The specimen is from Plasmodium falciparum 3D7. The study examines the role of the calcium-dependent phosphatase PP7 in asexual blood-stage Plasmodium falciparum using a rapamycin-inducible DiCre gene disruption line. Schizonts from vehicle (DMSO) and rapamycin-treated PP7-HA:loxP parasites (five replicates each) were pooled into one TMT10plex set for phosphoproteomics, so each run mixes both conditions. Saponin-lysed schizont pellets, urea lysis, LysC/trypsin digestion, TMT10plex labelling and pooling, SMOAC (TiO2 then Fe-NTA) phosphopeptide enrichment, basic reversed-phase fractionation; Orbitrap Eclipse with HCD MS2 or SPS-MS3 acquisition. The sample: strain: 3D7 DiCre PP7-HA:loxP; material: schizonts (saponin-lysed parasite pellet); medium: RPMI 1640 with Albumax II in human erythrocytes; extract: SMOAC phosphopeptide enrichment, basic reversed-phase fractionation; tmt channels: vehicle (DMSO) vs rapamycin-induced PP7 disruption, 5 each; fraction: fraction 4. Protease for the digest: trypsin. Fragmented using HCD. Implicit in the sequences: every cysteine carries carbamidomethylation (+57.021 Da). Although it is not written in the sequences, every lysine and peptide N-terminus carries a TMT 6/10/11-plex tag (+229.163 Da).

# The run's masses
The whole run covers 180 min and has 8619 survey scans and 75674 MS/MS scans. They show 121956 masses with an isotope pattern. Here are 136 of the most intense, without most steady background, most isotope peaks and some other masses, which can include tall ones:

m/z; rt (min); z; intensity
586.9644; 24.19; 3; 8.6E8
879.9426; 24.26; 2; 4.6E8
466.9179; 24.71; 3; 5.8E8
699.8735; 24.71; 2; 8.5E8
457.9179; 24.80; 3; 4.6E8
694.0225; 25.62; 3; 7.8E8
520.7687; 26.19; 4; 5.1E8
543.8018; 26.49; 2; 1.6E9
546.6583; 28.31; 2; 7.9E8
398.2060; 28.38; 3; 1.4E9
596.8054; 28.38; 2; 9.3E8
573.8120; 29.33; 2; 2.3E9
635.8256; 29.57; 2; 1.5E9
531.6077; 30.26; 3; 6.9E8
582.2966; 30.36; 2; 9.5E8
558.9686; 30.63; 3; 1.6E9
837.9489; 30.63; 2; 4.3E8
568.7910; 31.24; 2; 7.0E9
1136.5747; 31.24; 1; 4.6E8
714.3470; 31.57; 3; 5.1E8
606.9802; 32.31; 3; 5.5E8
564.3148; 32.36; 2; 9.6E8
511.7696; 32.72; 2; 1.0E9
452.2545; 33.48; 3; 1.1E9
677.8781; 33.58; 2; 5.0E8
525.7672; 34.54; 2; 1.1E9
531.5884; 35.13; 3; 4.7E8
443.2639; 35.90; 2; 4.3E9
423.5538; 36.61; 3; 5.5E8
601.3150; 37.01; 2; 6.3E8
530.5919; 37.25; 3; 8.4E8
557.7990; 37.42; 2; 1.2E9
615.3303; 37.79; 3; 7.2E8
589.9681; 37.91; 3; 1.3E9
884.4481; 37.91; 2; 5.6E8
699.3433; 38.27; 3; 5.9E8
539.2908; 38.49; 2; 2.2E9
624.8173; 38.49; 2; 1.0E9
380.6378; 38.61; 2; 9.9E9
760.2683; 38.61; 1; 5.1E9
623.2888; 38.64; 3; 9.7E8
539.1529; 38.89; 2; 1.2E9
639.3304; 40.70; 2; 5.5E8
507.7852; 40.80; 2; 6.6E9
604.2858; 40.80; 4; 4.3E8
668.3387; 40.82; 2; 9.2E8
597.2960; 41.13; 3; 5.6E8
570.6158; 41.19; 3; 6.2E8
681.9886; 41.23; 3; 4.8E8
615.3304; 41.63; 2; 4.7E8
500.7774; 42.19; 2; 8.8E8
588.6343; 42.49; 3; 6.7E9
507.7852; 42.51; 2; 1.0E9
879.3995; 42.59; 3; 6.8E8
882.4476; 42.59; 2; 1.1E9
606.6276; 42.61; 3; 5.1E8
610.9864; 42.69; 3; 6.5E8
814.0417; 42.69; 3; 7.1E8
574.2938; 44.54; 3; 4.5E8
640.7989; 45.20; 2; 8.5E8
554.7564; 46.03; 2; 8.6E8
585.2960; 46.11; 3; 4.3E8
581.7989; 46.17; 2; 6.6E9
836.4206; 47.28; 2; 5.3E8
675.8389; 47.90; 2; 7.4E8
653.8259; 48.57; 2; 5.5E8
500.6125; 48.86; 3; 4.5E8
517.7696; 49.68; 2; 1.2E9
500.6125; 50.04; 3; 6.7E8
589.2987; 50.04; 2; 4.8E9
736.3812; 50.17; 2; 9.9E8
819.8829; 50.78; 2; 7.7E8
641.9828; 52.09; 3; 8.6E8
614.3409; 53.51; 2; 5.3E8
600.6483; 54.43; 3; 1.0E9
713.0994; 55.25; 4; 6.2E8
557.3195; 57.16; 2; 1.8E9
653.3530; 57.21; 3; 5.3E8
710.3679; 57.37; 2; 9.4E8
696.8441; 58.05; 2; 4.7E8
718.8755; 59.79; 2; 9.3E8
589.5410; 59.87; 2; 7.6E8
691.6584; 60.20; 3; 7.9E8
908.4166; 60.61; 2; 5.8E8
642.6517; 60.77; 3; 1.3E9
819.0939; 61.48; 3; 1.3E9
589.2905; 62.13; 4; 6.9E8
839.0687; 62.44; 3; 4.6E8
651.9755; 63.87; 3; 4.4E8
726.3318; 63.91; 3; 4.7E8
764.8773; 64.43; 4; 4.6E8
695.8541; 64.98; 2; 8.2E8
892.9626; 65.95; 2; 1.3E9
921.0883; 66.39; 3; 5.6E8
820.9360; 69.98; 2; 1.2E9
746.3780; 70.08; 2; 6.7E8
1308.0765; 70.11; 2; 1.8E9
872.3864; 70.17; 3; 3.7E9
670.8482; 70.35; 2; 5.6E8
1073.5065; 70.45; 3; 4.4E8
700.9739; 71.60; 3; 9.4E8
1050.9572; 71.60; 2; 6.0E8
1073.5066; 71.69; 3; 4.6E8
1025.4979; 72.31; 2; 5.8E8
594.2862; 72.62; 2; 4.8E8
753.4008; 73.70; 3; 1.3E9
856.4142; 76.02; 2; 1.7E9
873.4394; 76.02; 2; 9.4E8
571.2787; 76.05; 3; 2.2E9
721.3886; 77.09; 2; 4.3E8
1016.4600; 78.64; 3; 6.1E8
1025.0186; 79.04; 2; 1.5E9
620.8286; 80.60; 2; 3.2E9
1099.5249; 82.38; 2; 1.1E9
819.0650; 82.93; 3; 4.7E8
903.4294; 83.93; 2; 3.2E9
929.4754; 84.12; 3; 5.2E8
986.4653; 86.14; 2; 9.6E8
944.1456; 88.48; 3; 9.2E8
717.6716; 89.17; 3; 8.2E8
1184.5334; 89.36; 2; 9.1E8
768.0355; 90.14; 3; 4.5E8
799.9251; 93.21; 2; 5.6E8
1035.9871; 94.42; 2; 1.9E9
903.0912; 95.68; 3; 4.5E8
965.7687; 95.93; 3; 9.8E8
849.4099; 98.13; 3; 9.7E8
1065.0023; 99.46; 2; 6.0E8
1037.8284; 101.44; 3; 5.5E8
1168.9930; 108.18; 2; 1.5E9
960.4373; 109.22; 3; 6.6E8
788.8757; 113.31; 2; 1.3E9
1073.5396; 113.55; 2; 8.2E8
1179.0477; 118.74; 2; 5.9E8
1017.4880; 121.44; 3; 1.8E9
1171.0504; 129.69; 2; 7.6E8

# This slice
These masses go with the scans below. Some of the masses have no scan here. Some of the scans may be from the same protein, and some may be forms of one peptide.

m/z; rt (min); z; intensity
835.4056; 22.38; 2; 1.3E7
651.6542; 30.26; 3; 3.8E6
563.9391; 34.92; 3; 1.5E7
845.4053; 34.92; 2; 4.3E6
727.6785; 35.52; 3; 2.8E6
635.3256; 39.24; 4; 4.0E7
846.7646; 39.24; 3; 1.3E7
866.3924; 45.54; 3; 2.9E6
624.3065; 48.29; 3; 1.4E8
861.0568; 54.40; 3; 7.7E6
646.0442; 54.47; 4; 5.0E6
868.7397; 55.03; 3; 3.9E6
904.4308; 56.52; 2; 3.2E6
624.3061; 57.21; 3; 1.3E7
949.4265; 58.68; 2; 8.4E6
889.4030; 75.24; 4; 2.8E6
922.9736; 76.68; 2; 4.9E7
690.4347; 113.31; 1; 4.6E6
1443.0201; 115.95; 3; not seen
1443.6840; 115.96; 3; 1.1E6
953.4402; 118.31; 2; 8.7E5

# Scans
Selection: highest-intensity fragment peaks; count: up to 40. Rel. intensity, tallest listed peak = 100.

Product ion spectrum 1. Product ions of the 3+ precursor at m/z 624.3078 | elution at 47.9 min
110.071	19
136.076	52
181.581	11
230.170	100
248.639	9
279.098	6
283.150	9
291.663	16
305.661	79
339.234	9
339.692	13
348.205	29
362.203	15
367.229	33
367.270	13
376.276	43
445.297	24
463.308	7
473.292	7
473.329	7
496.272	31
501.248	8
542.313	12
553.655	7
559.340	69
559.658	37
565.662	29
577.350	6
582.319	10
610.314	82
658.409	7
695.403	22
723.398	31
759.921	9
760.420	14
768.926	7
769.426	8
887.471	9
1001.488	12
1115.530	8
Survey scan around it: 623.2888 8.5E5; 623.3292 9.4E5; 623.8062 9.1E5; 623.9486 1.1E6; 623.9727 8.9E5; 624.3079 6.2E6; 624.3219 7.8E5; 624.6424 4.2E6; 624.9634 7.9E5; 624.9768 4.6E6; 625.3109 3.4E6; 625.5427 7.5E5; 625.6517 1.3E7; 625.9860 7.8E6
Best candidate: HENIYDNVNS[Phospho]K
Est. probability: 99%
Other candidates: -
Source protein: BEACH domain-containing protein, putative (PF3D7_1124100, Q8IIC2)
Assignments:
230.170 whole tag
610.314 b3
305.661 b3^2
559.340 y3-H3PO4
136.076 immonium Y
376.276 y1
367.229 b1
723.398 b4
496.272 b2
445.297 y2-H3PO4
695.403 a4
110.071 immonium H
362.203 b4^2
1001.488 b6
582.319 a3
339.234 a1
248.639 b2^2
887.471 y6-H3PO4
501.248 b6^2
1115.530 b7
658.409 y4-H3PO4
279.098 int(YD)

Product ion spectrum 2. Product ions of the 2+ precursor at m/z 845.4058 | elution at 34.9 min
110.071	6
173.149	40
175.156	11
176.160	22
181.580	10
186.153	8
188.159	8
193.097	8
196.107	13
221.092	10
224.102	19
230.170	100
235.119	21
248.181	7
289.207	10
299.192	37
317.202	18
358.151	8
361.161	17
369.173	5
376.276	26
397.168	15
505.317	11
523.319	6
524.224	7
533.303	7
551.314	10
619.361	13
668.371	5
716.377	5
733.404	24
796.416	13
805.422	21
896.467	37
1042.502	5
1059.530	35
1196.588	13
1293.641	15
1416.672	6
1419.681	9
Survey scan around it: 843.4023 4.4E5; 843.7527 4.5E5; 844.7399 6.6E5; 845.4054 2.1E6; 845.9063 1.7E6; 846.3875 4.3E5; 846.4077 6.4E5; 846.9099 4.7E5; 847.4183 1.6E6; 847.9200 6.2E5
Best candidate: S[Phospho]PHYYNNEK
Est. probability: 99%
Other candidates: -
Source protein: DNA helicase, putative (PF3D7_1357500, Q8IDD0)
Assignments:
230.170 whole tag
896.467 y5
1059.530 y6
376.276 y1
733.404 y4
1293.641 y8
397.168 b1
796.416 precursor-H3PO4^2
619.361 y3
1196.588 y7
505.317 y2
533.303 b3-H3PO4
110.071 immonium H
1042.502 y6-NH3
716.377 y4-NH3
369.173 a1

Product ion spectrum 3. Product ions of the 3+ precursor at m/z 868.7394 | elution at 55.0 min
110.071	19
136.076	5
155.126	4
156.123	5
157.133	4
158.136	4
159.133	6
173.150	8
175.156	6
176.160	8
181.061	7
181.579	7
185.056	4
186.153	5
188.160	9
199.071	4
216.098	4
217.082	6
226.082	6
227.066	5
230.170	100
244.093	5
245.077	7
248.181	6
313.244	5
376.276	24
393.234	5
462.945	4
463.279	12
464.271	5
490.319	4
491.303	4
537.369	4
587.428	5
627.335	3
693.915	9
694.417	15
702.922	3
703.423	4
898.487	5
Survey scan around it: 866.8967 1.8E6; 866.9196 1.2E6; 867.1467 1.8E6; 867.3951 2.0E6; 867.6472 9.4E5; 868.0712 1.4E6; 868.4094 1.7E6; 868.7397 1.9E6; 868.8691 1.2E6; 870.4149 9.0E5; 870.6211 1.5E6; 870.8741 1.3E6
Best candidate: no confident match

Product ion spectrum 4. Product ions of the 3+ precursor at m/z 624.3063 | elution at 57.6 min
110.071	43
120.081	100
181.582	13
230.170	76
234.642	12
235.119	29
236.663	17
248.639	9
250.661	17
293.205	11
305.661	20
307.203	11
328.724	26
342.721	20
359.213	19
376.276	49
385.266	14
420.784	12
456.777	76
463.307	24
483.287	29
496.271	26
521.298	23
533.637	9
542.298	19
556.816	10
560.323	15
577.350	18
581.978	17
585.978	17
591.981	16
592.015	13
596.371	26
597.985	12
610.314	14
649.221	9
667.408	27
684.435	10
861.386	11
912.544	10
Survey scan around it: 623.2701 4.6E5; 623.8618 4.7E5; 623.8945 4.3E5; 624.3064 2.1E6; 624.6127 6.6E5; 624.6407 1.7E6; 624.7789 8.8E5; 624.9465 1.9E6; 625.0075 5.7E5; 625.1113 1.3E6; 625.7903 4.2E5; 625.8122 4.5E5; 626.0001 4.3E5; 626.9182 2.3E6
Same precursor as scan 1, but 10 min later. A modification may sit on another residue here, which would move the fragments between the two sites. Shared peaks include scan 1's b2, b2^2, b3, b3^2 and y1.
Best candidate: HENIY[Phospho]DNVNSK
Est. probability: 95%
Other candidates: -
Source protein: BEACH domain-containing protein, putative (PF3D7_1124100, Q8IIC2)
Assignments:
230.170 whole tag
376.276 y1
110.071 immonium H
496.271 b2
463.307 y2
305.661 b3^2
577.350 y3
560.323 y3-NH3
610.314 b3
248.639 b2^2

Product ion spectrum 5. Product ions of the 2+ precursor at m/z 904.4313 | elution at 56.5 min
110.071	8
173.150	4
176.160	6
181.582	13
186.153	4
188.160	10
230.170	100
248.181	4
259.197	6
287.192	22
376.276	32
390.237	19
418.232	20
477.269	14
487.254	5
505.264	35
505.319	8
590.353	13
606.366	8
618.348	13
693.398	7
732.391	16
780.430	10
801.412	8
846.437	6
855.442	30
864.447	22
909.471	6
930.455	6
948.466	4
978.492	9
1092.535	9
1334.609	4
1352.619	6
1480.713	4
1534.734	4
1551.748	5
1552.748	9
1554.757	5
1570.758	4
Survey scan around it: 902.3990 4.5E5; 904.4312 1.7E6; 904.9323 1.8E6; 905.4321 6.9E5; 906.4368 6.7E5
Best candidate: GMSINS[Phospho]ESSTEK
Est. probability: 98%
Other candidates: -
Source protein: BEACH domain-containing protein, putative (PF3D7_1124100, Q8IIC2)
Assignments:
230.170 whole tag
505.264 b3
376.276 y1
855.442 precursor-H3PO4^2
287.192 b1
418.232 b2
390.237 a2
732.391 b5
477.269 a3
590.353 a4
618.348 b4
780.430 y5
978.492 y7-H3PO4
1092.535 y8-H3PO4
606.366 y3
505.319 y2
801.412 b6-H3PO4
693.398 y4
930.455 b7-H3PO4
259.197 a1
909.471 y6
487.254 b3-H2O
1334.609 b11-H3PO4

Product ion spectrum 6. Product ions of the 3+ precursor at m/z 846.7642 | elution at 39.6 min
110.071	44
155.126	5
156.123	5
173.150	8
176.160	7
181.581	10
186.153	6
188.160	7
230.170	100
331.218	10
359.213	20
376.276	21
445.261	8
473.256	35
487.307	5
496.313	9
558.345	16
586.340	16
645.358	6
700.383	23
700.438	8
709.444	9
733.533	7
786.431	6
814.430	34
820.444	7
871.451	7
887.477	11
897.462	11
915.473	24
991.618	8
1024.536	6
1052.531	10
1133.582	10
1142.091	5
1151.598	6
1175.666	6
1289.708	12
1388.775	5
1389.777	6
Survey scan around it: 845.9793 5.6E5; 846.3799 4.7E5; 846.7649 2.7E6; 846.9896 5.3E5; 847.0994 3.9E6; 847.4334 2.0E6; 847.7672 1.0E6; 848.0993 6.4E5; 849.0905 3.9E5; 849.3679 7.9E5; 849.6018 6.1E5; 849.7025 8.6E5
Best candidate: ENINNTHVNS[Phospho]DEEKK
Est. probability: 99%
Other candidates: -
Source protein: BEACH domain-containing protein, putative (PF3D7_1124100, Q8IIC2)
Assignments:
230.170 whole tag
110.071 immonium H
473.256 b2
814.430 b5
915.473 b6
700.383 b4
376.276 y1
359.213 b1
558.345 a3
586.340 b3
1289.708 y7-H3PO4
897.462 b6-H2O
887.477 a6
331.218 a1
1052.531 b7
1133.582 b8-H2O
496.313 y4^2
445.261 a2
991.618 y4
733.533 y2
1151.598 b8
786.431 a5
645.358 y7-H3PO4^2
1389.777 y8-H3PO4+i
1175.666 y6-H3PO4
1024.536 a7
487.307 y4-H2O^2
1388.775 y8-H3PO4

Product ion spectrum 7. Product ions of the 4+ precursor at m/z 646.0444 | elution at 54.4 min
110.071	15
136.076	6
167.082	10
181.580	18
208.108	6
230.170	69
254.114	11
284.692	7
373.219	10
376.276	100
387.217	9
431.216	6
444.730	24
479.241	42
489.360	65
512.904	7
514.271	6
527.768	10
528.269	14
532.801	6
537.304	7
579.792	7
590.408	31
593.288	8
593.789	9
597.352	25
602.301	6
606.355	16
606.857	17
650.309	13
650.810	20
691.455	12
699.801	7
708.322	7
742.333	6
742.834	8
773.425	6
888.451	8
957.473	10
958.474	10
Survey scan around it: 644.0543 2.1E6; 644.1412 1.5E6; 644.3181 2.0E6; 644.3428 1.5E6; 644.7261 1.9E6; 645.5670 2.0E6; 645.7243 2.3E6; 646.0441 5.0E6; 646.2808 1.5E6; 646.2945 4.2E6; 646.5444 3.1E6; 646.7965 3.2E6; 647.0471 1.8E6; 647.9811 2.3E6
Best candidate: RSYHDS[Phospho]PMNDS[Phospho]PNTTLK
Est. probability: 98%
Other candidates: -
Source protein: DNA helicase, putative (PF3D7_1357500, Q8IDD0)
Assignments:
376.276 y1
230.170 whole tag
489.360 y2
479.241 b6-H3PO4^2
590.408 y3
444.730 b5^2
650.810 b9-H3PO4^2+i
110.071 immonium H
650.309 b9-H3PO4^2
691.455 y4
527.768 b7-H3PO4^2
958.474 b6-H3PO4+i
957.473 b6-H3PO4
593.789 b8-H3PO4^2+i
387.217 b4^2
888.451 b5
593.288 b8-H3PO4^2
136.076 immonium Y
773.425 b4

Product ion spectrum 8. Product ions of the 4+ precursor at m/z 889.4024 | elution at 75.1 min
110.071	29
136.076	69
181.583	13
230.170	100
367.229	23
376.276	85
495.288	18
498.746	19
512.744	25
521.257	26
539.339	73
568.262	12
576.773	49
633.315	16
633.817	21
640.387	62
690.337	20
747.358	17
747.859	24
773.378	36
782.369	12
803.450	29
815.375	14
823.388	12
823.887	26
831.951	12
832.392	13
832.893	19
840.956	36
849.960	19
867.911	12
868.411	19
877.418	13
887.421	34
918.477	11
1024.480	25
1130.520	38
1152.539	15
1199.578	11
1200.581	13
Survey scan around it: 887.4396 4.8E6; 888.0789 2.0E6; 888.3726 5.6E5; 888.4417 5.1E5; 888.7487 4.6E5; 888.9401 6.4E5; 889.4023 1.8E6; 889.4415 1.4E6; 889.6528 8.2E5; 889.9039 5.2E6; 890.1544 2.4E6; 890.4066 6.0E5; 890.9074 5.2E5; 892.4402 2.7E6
Best candidate: HQYDNHQLNNS[Phospho]TAYVENPSDDYTYK
Est. probability: 50%
Other candidates: HQYDNHQLNNST[Phospho]AYVENPSDDYTYK, probability 45%
Too few site-determining ions to place the modification firmly.
Source protein: General transcription factor IIH subunit 4 (PF3D7_1244200, Q8I4Y8)
Assignments for the first candidate:
230.170 whole tag
376.276 y1
539.339 y2
136.076 immonium Y
640.387 y3
576.773 b7^2
773.378 b4
887.421 b5
110.071 immonium H
803.450 y4
512.744 b6^2
1024.480 b6
747.859 b10^2+i
367.229 b1
633.817 b8^2+i
690.337 b9^2
832.893 b12-H3PO4^2+i
868.411 b13-H3PO4^2+i
495.288 b2
747.358 b10^2
633.315 b8^2
1152.539 b7
1200.581 y8-H2O+i
832.392 b12-H3PO4^2
867.911 b13-H3PO4^2
568.262 b7-NH3^2
918.477 y5
1199.578 y8-H2O

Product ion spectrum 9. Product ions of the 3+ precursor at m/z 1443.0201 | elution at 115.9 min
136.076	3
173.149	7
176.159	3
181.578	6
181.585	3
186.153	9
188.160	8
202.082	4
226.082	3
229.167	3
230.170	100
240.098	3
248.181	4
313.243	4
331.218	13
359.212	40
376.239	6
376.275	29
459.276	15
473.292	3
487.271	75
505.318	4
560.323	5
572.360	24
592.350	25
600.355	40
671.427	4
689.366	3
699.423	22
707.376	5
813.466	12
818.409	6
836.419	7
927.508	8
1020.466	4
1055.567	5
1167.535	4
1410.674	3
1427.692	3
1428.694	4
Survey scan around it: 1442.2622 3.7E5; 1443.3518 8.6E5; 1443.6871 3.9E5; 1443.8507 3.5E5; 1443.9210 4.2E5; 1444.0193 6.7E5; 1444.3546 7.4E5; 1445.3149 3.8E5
Best candidate: EQIVNNQQEDINSNLYEESKDIFS[Phospho]DEDSEK
Est. probability: 95%
Other candidates: -
Source protein: CCAAT-box DNA binding protein subunit B (PF3D7_1331500, A0A5K1K8J9)
Assignments:
230.170 whole tag
487.271 b2
600.355 b3
359.212 b1
376.275 y1
592.350 y3
572.360 a3
699.423 b4
459.276 a2
331.218 a1
813.466 b5
927.508 b6
836.419 y5
818.409 y5-H2O
560.323 int(SKD)
707.376 y4
1055.567 b7
1167.535 y8-H3PO4
202.082 int(NS)
671.427 a4
505.318 y2
1428.694 b10+i
1020.466 y7-H3PO4
1427.692 b10
689.366 y4-H2O
1410.674 b10-NH3
473.292 int(KD)
136.076 immonium Y

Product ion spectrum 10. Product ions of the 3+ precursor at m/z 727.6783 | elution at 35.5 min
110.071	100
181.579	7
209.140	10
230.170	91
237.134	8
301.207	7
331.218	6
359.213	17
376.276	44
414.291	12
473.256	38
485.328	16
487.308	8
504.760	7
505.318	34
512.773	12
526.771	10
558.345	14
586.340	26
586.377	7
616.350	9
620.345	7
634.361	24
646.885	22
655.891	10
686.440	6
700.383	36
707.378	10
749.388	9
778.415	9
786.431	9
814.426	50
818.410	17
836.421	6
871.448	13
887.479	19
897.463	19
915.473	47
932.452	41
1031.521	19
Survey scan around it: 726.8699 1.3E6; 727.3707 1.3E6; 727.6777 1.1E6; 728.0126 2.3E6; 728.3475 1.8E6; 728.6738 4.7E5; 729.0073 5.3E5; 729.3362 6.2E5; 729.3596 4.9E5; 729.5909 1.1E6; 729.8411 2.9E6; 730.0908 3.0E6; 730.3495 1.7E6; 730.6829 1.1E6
Against scan 6, this peptide measures about 357.26 Da lighter. Recurring here: scan 6's b1, b2, b3, b4, b5, b6 and y1. Shifted by that mass: that scan's y4 to 634.361 (y3 here).
Best candidate: ENINNTHVNS[Phospho]DEEK
Est. probability: 99%
Other candidates: -
Source protein: BEACH domain-containing protein, putative (PF3D7_1124100, Q8IIC2)
Assignments:
110.071 immonium H
230.170 whole tag
814.426 b5
915.473 b6
376.276 y1
932.452 y6-H3PO4
473.256 b2
700.383 b4
505.318 y2
586.340 b3
634.361 y3
897.463 b6-H2O
1031.521 y7-H3PO4
887.479 a6
359.213 b1
818.410 y5-H3PO4
558.345 a3
526.771 b7^2
209.140 int(HV-CO)
616.350 y3-H2O
786.431 a5
749.388 y4
487.308 y2-H2O
237.134 int(HV)
331.218 a1

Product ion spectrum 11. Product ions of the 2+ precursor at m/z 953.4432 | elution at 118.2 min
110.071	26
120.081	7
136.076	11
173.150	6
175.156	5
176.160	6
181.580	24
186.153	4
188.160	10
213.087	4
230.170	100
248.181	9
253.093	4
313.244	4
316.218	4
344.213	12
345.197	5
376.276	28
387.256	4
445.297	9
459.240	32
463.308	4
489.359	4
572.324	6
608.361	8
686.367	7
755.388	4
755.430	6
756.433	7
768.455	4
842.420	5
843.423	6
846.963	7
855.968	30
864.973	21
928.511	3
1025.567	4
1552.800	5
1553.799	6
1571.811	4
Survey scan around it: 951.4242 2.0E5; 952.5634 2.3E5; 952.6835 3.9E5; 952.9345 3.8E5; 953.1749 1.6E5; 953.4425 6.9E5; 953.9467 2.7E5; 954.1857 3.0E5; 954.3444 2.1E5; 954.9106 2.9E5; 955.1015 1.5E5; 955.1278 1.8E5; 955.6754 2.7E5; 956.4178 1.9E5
Best candidate: NDLNS[Phospho]SIFYS[Phospho]K
Est. probability: 70%
Other candidates: NDLNSS[Phospho]IFYS[Phospho]K, probability 25%
Too few site-determining ions to place the modification firmly.
Source protein: Cyclin dependent kinase binding protein, putative (PF3D7_0605500, C6KSQ3)
Assignments for the first candidate:
230.170 whole tag
459.240 b2
376.276 y1
344.213 b1
136.076 immonium Y
445.297 y2-H3PO4
608.361 y3-H3PO4
686.367 b4
120.081 immonium F
755.430 y4-H3PO4
572.324 b3
842.420 b6-H3PO4
755.388 b5-H3PO4
316.218 a1

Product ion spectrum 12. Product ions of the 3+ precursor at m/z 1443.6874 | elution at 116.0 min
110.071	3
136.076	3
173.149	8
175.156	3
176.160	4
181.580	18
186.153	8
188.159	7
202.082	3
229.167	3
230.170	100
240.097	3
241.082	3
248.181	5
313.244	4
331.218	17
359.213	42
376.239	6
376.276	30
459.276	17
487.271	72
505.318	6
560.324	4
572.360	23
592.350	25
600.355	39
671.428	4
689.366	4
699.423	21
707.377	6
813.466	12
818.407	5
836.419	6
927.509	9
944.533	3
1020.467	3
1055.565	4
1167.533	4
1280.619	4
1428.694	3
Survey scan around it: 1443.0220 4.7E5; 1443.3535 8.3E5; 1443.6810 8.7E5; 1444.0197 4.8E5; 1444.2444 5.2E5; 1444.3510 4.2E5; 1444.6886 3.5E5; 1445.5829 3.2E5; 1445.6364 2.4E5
Best candidate: EQIVNNQQEDINSNLYEESKDIFS[Phospho]DEDSEK at M+2
Est. probability: 98%
Other candidates: -
Source protein: CCAAT-box DNA binding protein subunit B (PF3D7_1331500, A0A5K1K8J9)
Assignments:
230.170 whole tag
487.271 b2
359.213 b1
600.355 b3
376.276 y1
592.350 y3
572.360 a3
699.423 b4
459.276 a2
331.218 a1
813.466 b5
927.509 b6
707.377 y4
836.419 y5
505.318 y2
818.407 y5-H2O
1167.533 y8-H3PO4
1055.565 b7
671.428 a4
560.324 int(SKD)
689.366 y4-H2O
1280.619 y9-H3PO4
1020.467 y7-H3PO4
136.076 immonium Y
202.082 int(NS)

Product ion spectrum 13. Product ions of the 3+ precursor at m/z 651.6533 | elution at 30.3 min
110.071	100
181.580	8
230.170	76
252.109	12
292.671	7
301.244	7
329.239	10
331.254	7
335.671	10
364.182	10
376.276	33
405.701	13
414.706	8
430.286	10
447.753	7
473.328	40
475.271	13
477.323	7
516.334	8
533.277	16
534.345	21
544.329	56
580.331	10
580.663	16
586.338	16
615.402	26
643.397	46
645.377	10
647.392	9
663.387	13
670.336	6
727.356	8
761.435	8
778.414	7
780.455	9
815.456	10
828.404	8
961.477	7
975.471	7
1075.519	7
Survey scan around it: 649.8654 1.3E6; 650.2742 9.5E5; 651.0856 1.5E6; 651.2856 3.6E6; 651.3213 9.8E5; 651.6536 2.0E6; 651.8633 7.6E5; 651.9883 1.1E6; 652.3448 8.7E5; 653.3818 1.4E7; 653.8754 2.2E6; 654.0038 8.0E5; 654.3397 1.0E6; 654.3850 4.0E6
Best candidate: SSEHGT[Phospho]FHNSSPK
Est. probability: 85%
Other candidates: something unlisted, probability 15%
Source protein: DNA helicase, putative (PF3D7_1357500, Q8IDD0)
Assignments:
110.071 immonium H
230.170 whole tag
473.328 y2
376.276 y1
533.277 b3
405.701 b6-H3PO4^2
364.182 b5^2
335.671 b4^2
647.392 y4
727.356 b5
761.435 y5
670.336 b4

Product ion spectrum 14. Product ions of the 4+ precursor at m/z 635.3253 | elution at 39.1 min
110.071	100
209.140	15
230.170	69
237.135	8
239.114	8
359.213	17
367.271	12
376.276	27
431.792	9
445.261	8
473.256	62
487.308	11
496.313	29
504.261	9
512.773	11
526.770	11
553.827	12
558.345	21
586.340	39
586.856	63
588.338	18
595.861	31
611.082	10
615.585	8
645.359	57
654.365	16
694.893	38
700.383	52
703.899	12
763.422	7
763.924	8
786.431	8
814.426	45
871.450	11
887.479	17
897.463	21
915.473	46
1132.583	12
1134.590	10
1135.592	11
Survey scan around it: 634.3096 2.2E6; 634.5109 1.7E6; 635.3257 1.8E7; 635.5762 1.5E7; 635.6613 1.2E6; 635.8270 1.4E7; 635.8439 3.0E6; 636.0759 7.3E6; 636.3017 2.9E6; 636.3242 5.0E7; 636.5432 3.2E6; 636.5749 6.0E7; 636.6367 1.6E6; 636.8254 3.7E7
The same neutral mass as scan 6, at another charge. Shared peaks include that scan's b1, b2, b3, b4, b5, b6, y1 and y4^2.
Best candidate: ENINNTHVNS[Phospho]DEEKK
Est. probability: 99%
Other candidates: -
Source protein: BEACH domain-containing protein, putative (PF3D7_1124100, Q8IIC2)
Assignments:
110.071 immonium H
230.170 whole tag
473.256 b2
645.359 y7-H3PO4^2
700.383 b4
915.473 b6
814.426 b5
586.340 b3
694.893 y8-H3PO4^2
496.313 y4^2
376.276 y1
897.463 b6-H2O
558.345 a3
588.338 y6-H3PO4^2
887.479 a6
359.213 b1
209.140 int(HV-CO)
553.827 y5^2
367.271 y2^2
526.770 b7^2
487.308 y4-H2O^2
431.792 y3^2
237.135 int(HV)
763.924 y9-H3PO4^2+i
239.114 int(TH)
445.261 a2
786.431 a5
763.422 y9-H3PO4^2

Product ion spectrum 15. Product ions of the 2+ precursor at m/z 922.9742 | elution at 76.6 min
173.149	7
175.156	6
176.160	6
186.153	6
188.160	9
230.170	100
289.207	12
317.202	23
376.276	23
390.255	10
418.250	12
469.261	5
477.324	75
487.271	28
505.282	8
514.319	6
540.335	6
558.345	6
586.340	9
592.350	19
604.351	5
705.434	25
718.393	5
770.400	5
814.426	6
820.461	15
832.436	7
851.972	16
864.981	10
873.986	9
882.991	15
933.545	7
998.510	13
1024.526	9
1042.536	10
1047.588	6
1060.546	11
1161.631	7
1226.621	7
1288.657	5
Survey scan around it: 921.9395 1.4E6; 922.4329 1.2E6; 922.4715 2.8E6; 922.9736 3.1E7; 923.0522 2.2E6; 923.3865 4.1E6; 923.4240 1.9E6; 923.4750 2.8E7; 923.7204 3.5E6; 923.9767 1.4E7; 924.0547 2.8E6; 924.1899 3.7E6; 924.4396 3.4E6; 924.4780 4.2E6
Best candidate: STS[Phospho]VNNLDIDTK
Est. probability: 98%
Other candidates: -
Source protein: Cyclin dependent kinase binding protein, putative (PF3D7_0605500, C6KSQ3)
Assignments:
230.170 whole tag
477.324 y2
487.271 b3-H3PO4
705.434 y4
317.202 b1
376.276 y1
592.350 y3
820.461 y5
418.250 b2
289.207 a1
390.255 a2
1042.536 b8-H3PO4
873.986 precursor-H3PO4^2
586.340 b4-H3PO4
1161.631 y8
933.545 y6
1047.588 y7
814.426 b6-H3PO4

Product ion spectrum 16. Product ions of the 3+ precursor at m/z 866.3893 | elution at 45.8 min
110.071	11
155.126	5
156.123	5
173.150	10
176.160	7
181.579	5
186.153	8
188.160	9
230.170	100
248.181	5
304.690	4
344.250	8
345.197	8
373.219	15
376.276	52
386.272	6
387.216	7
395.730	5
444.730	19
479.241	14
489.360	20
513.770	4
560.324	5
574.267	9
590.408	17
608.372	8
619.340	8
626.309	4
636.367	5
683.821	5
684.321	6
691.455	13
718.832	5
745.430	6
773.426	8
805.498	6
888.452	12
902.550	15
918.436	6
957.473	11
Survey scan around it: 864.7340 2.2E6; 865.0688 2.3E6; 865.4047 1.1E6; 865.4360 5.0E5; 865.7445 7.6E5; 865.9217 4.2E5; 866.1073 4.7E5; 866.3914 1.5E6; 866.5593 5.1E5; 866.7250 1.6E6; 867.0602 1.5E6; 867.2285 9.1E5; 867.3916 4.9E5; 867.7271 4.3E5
Compared with scan 7, this peptide measures about 16.00 Da heavier. Recurring here: scan 7's b4, b4^2, b5, b5^2, y1, y2, y3 and y4.
Best candidate: RSYHDS[Phospho]PM[Oxidation]NDS[Phospho]PNTTLK
Est. probability: 99%
Other candidates: -
Source protein: DNA helicase, putative (PF3D7_1357500, Q8IDD0)
Assignments:
230.170 whole tag
376.276 y1
489.360 y2
444.730 b5^2
590.408 y3
902.550 y6
479.241 b6-H3PO4^2
691.455 y4
888.452 b5
110.071 immonium H
957.473 b6-H3PO4
619.340 b3-NH3
773.426 b4
608.372 a3
387.216 b4^2
745.430 a4
386.272 b1
805.498 y5
636.367 b3

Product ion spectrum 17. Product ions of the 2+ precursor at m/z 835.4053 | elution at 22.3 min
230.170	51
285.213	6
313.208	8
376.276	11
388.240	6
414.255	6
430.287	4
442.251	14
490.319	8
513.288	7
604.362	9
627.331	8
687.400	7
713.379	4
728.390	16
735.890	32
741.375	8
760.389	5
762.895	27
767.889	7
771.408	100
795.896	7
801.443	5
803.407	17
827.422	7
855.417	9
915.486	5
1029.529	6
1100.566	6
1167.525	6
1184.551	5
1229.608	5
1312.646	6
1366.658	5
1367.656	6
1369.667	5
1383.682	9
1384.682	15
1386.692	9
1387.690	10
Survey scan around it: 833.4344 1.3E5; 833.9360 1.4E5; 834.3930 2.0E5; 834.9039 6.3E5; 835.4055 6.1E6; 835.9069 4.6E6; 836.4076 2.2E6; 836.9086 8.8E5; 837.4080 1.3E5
Best candidate: M[Oxidation]EANNNM[Oxidation]NNK
Est. probability: 90%
Other candidates: -
Source protein: Uncharacterized protein (PF3D7_1404900, Q8IM45)
Assignments:
230.170 whole tag
803.407 precursor-CH4SO^2
442.251 b2-CH4SO
376.276 y1
604.362 y3
855.417 b6-CH4SO
627.331 b4-CH4SO
490.319 y2
741.375 b5-CH4SO
687.400 y4-CH4SO
513.288 b3-CH4SO
1029.529 y7-CH4SO
1100.566 y8-CH4SO
1229.608 y9-CH4SO
801.443 y5-CH4SO
915.486 y6-CH4SO

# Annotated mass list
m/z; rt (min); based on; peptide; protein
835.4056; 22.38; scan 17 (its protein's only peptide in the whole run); M[Oxidation]EANNNM[Oxidation]NNK; Uncharacterized protein (Q8IM45) (rests on one peptide)
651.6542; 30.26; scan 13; SSEHGT[Phospho]FHNSSPK; DNA helicase, putative (Q8IDD0)
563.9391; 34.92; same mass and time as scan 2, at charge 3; S[Phospho]PHYYNNEK; DNA helicase, putative (Q8IDD0)
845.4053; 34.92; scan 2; S[Phospho]PHYYNNEK; DNA helicase, putative (Q8IDD0)
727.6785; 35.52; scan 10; ENINNTHVNS[Phospho]DEEK; BEACH domain-containing protein, putative (Q8IIC2)
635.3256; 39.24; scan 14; ENINNTHVNS[Phospho]DEEKK; BEACH domain-containing protein, putative (Q8IIC2)
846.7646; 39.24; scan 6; ENINNTHVNS[Phospho]DEEKK; BEACH domain-containing protein, putative (Q8IIC2)
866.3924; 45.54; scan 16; RSYHDS[Phospho]PM[Oxidation]NDS[Phospho]PNTTLK; DNA helicase, putative (Q8IDD0)
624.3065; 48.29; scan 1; HENIYDNVNS[Phospho]K; BEACH domain-containing protein, putative (Q8IIC2)
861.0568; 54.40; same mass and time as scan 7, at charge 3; RSYHDS[Phospho]PMNDS[Phospho]PNTTLK; DNA helicase, putative (Q8IDD0)
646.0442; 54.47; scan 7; RSYHDS[Phospho]PMNDS[Phospho]PNTTLK; DNA helicase, putative (Q8IDD0)
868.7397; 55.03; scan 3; unlabelled; -
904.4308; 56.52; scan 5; GMSINS[Phospho]ESSTEK; BEACH domain-containing protein, putative (Q8IIC2)
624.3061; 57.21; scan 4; HENIY[Phospho]DNVNSK; BEACH domain-containing protein, putative (Q8IIC2)
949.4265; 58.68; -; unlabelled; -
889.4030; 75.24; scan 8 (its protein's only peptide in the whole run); HQYDNHQLNNS[Phospho]TAYVENPSDDYTYK (site uncertain); General transcription factor IIH subunit 4 (Q8I4Y8) (rests on one peptide)
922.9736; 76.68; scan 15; STS[Phospho]VNNLDIDTK; Cyclin dependent kinase binding protein, putative (C6KSQ3)
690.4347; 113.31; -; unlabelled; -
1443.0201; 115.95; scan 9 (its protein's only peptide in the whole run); EQIVNNQQEDINSNLYEESKDIFS[Phospho]DEDSEK; CCAAT-box DNA binding protein subunit B (A0A5K1K8J9) (rests on one peptide)
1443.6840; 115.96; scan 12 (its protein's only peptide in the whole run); EQIVNNQQEDINSNLYEESKDIFS[Phospho]DEDSEK at M+2; CCAAT-box DNA binding protein subunit B (A0A5K1K8J9) (rests on one peptide)
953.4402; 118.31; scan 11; NDLNS[Phospho]SIFYS[Phospho]K (site uncertain); Cyclin dependent kinase binding protein, putative (C6KSQ3)

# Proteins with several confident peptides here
- Scans 1, 4, 5, 6, 10 and 14: 4 peptides of BEACH domain-containing protein, putative (PF3D7_1124100, Q8IIC2). These scans cover residues 194-208, 298-309 and 1261-1271 of its 1653 residues.
- Scans 2, 7, 13 and 16: 3 peptides of DNA helicase, putative (PF3D7_1357500, Q8IDD0). These scans cover residues 127-135, 837-849 and 879-895 of its 906 residues.
- Scans 11 and 15: 2 peptides of Cyclin dependent kinase binding protein, putative (PF3D7_0605500, C6KSQ3). These scans cover residues 285-295 and 360-371 of its 607 residues.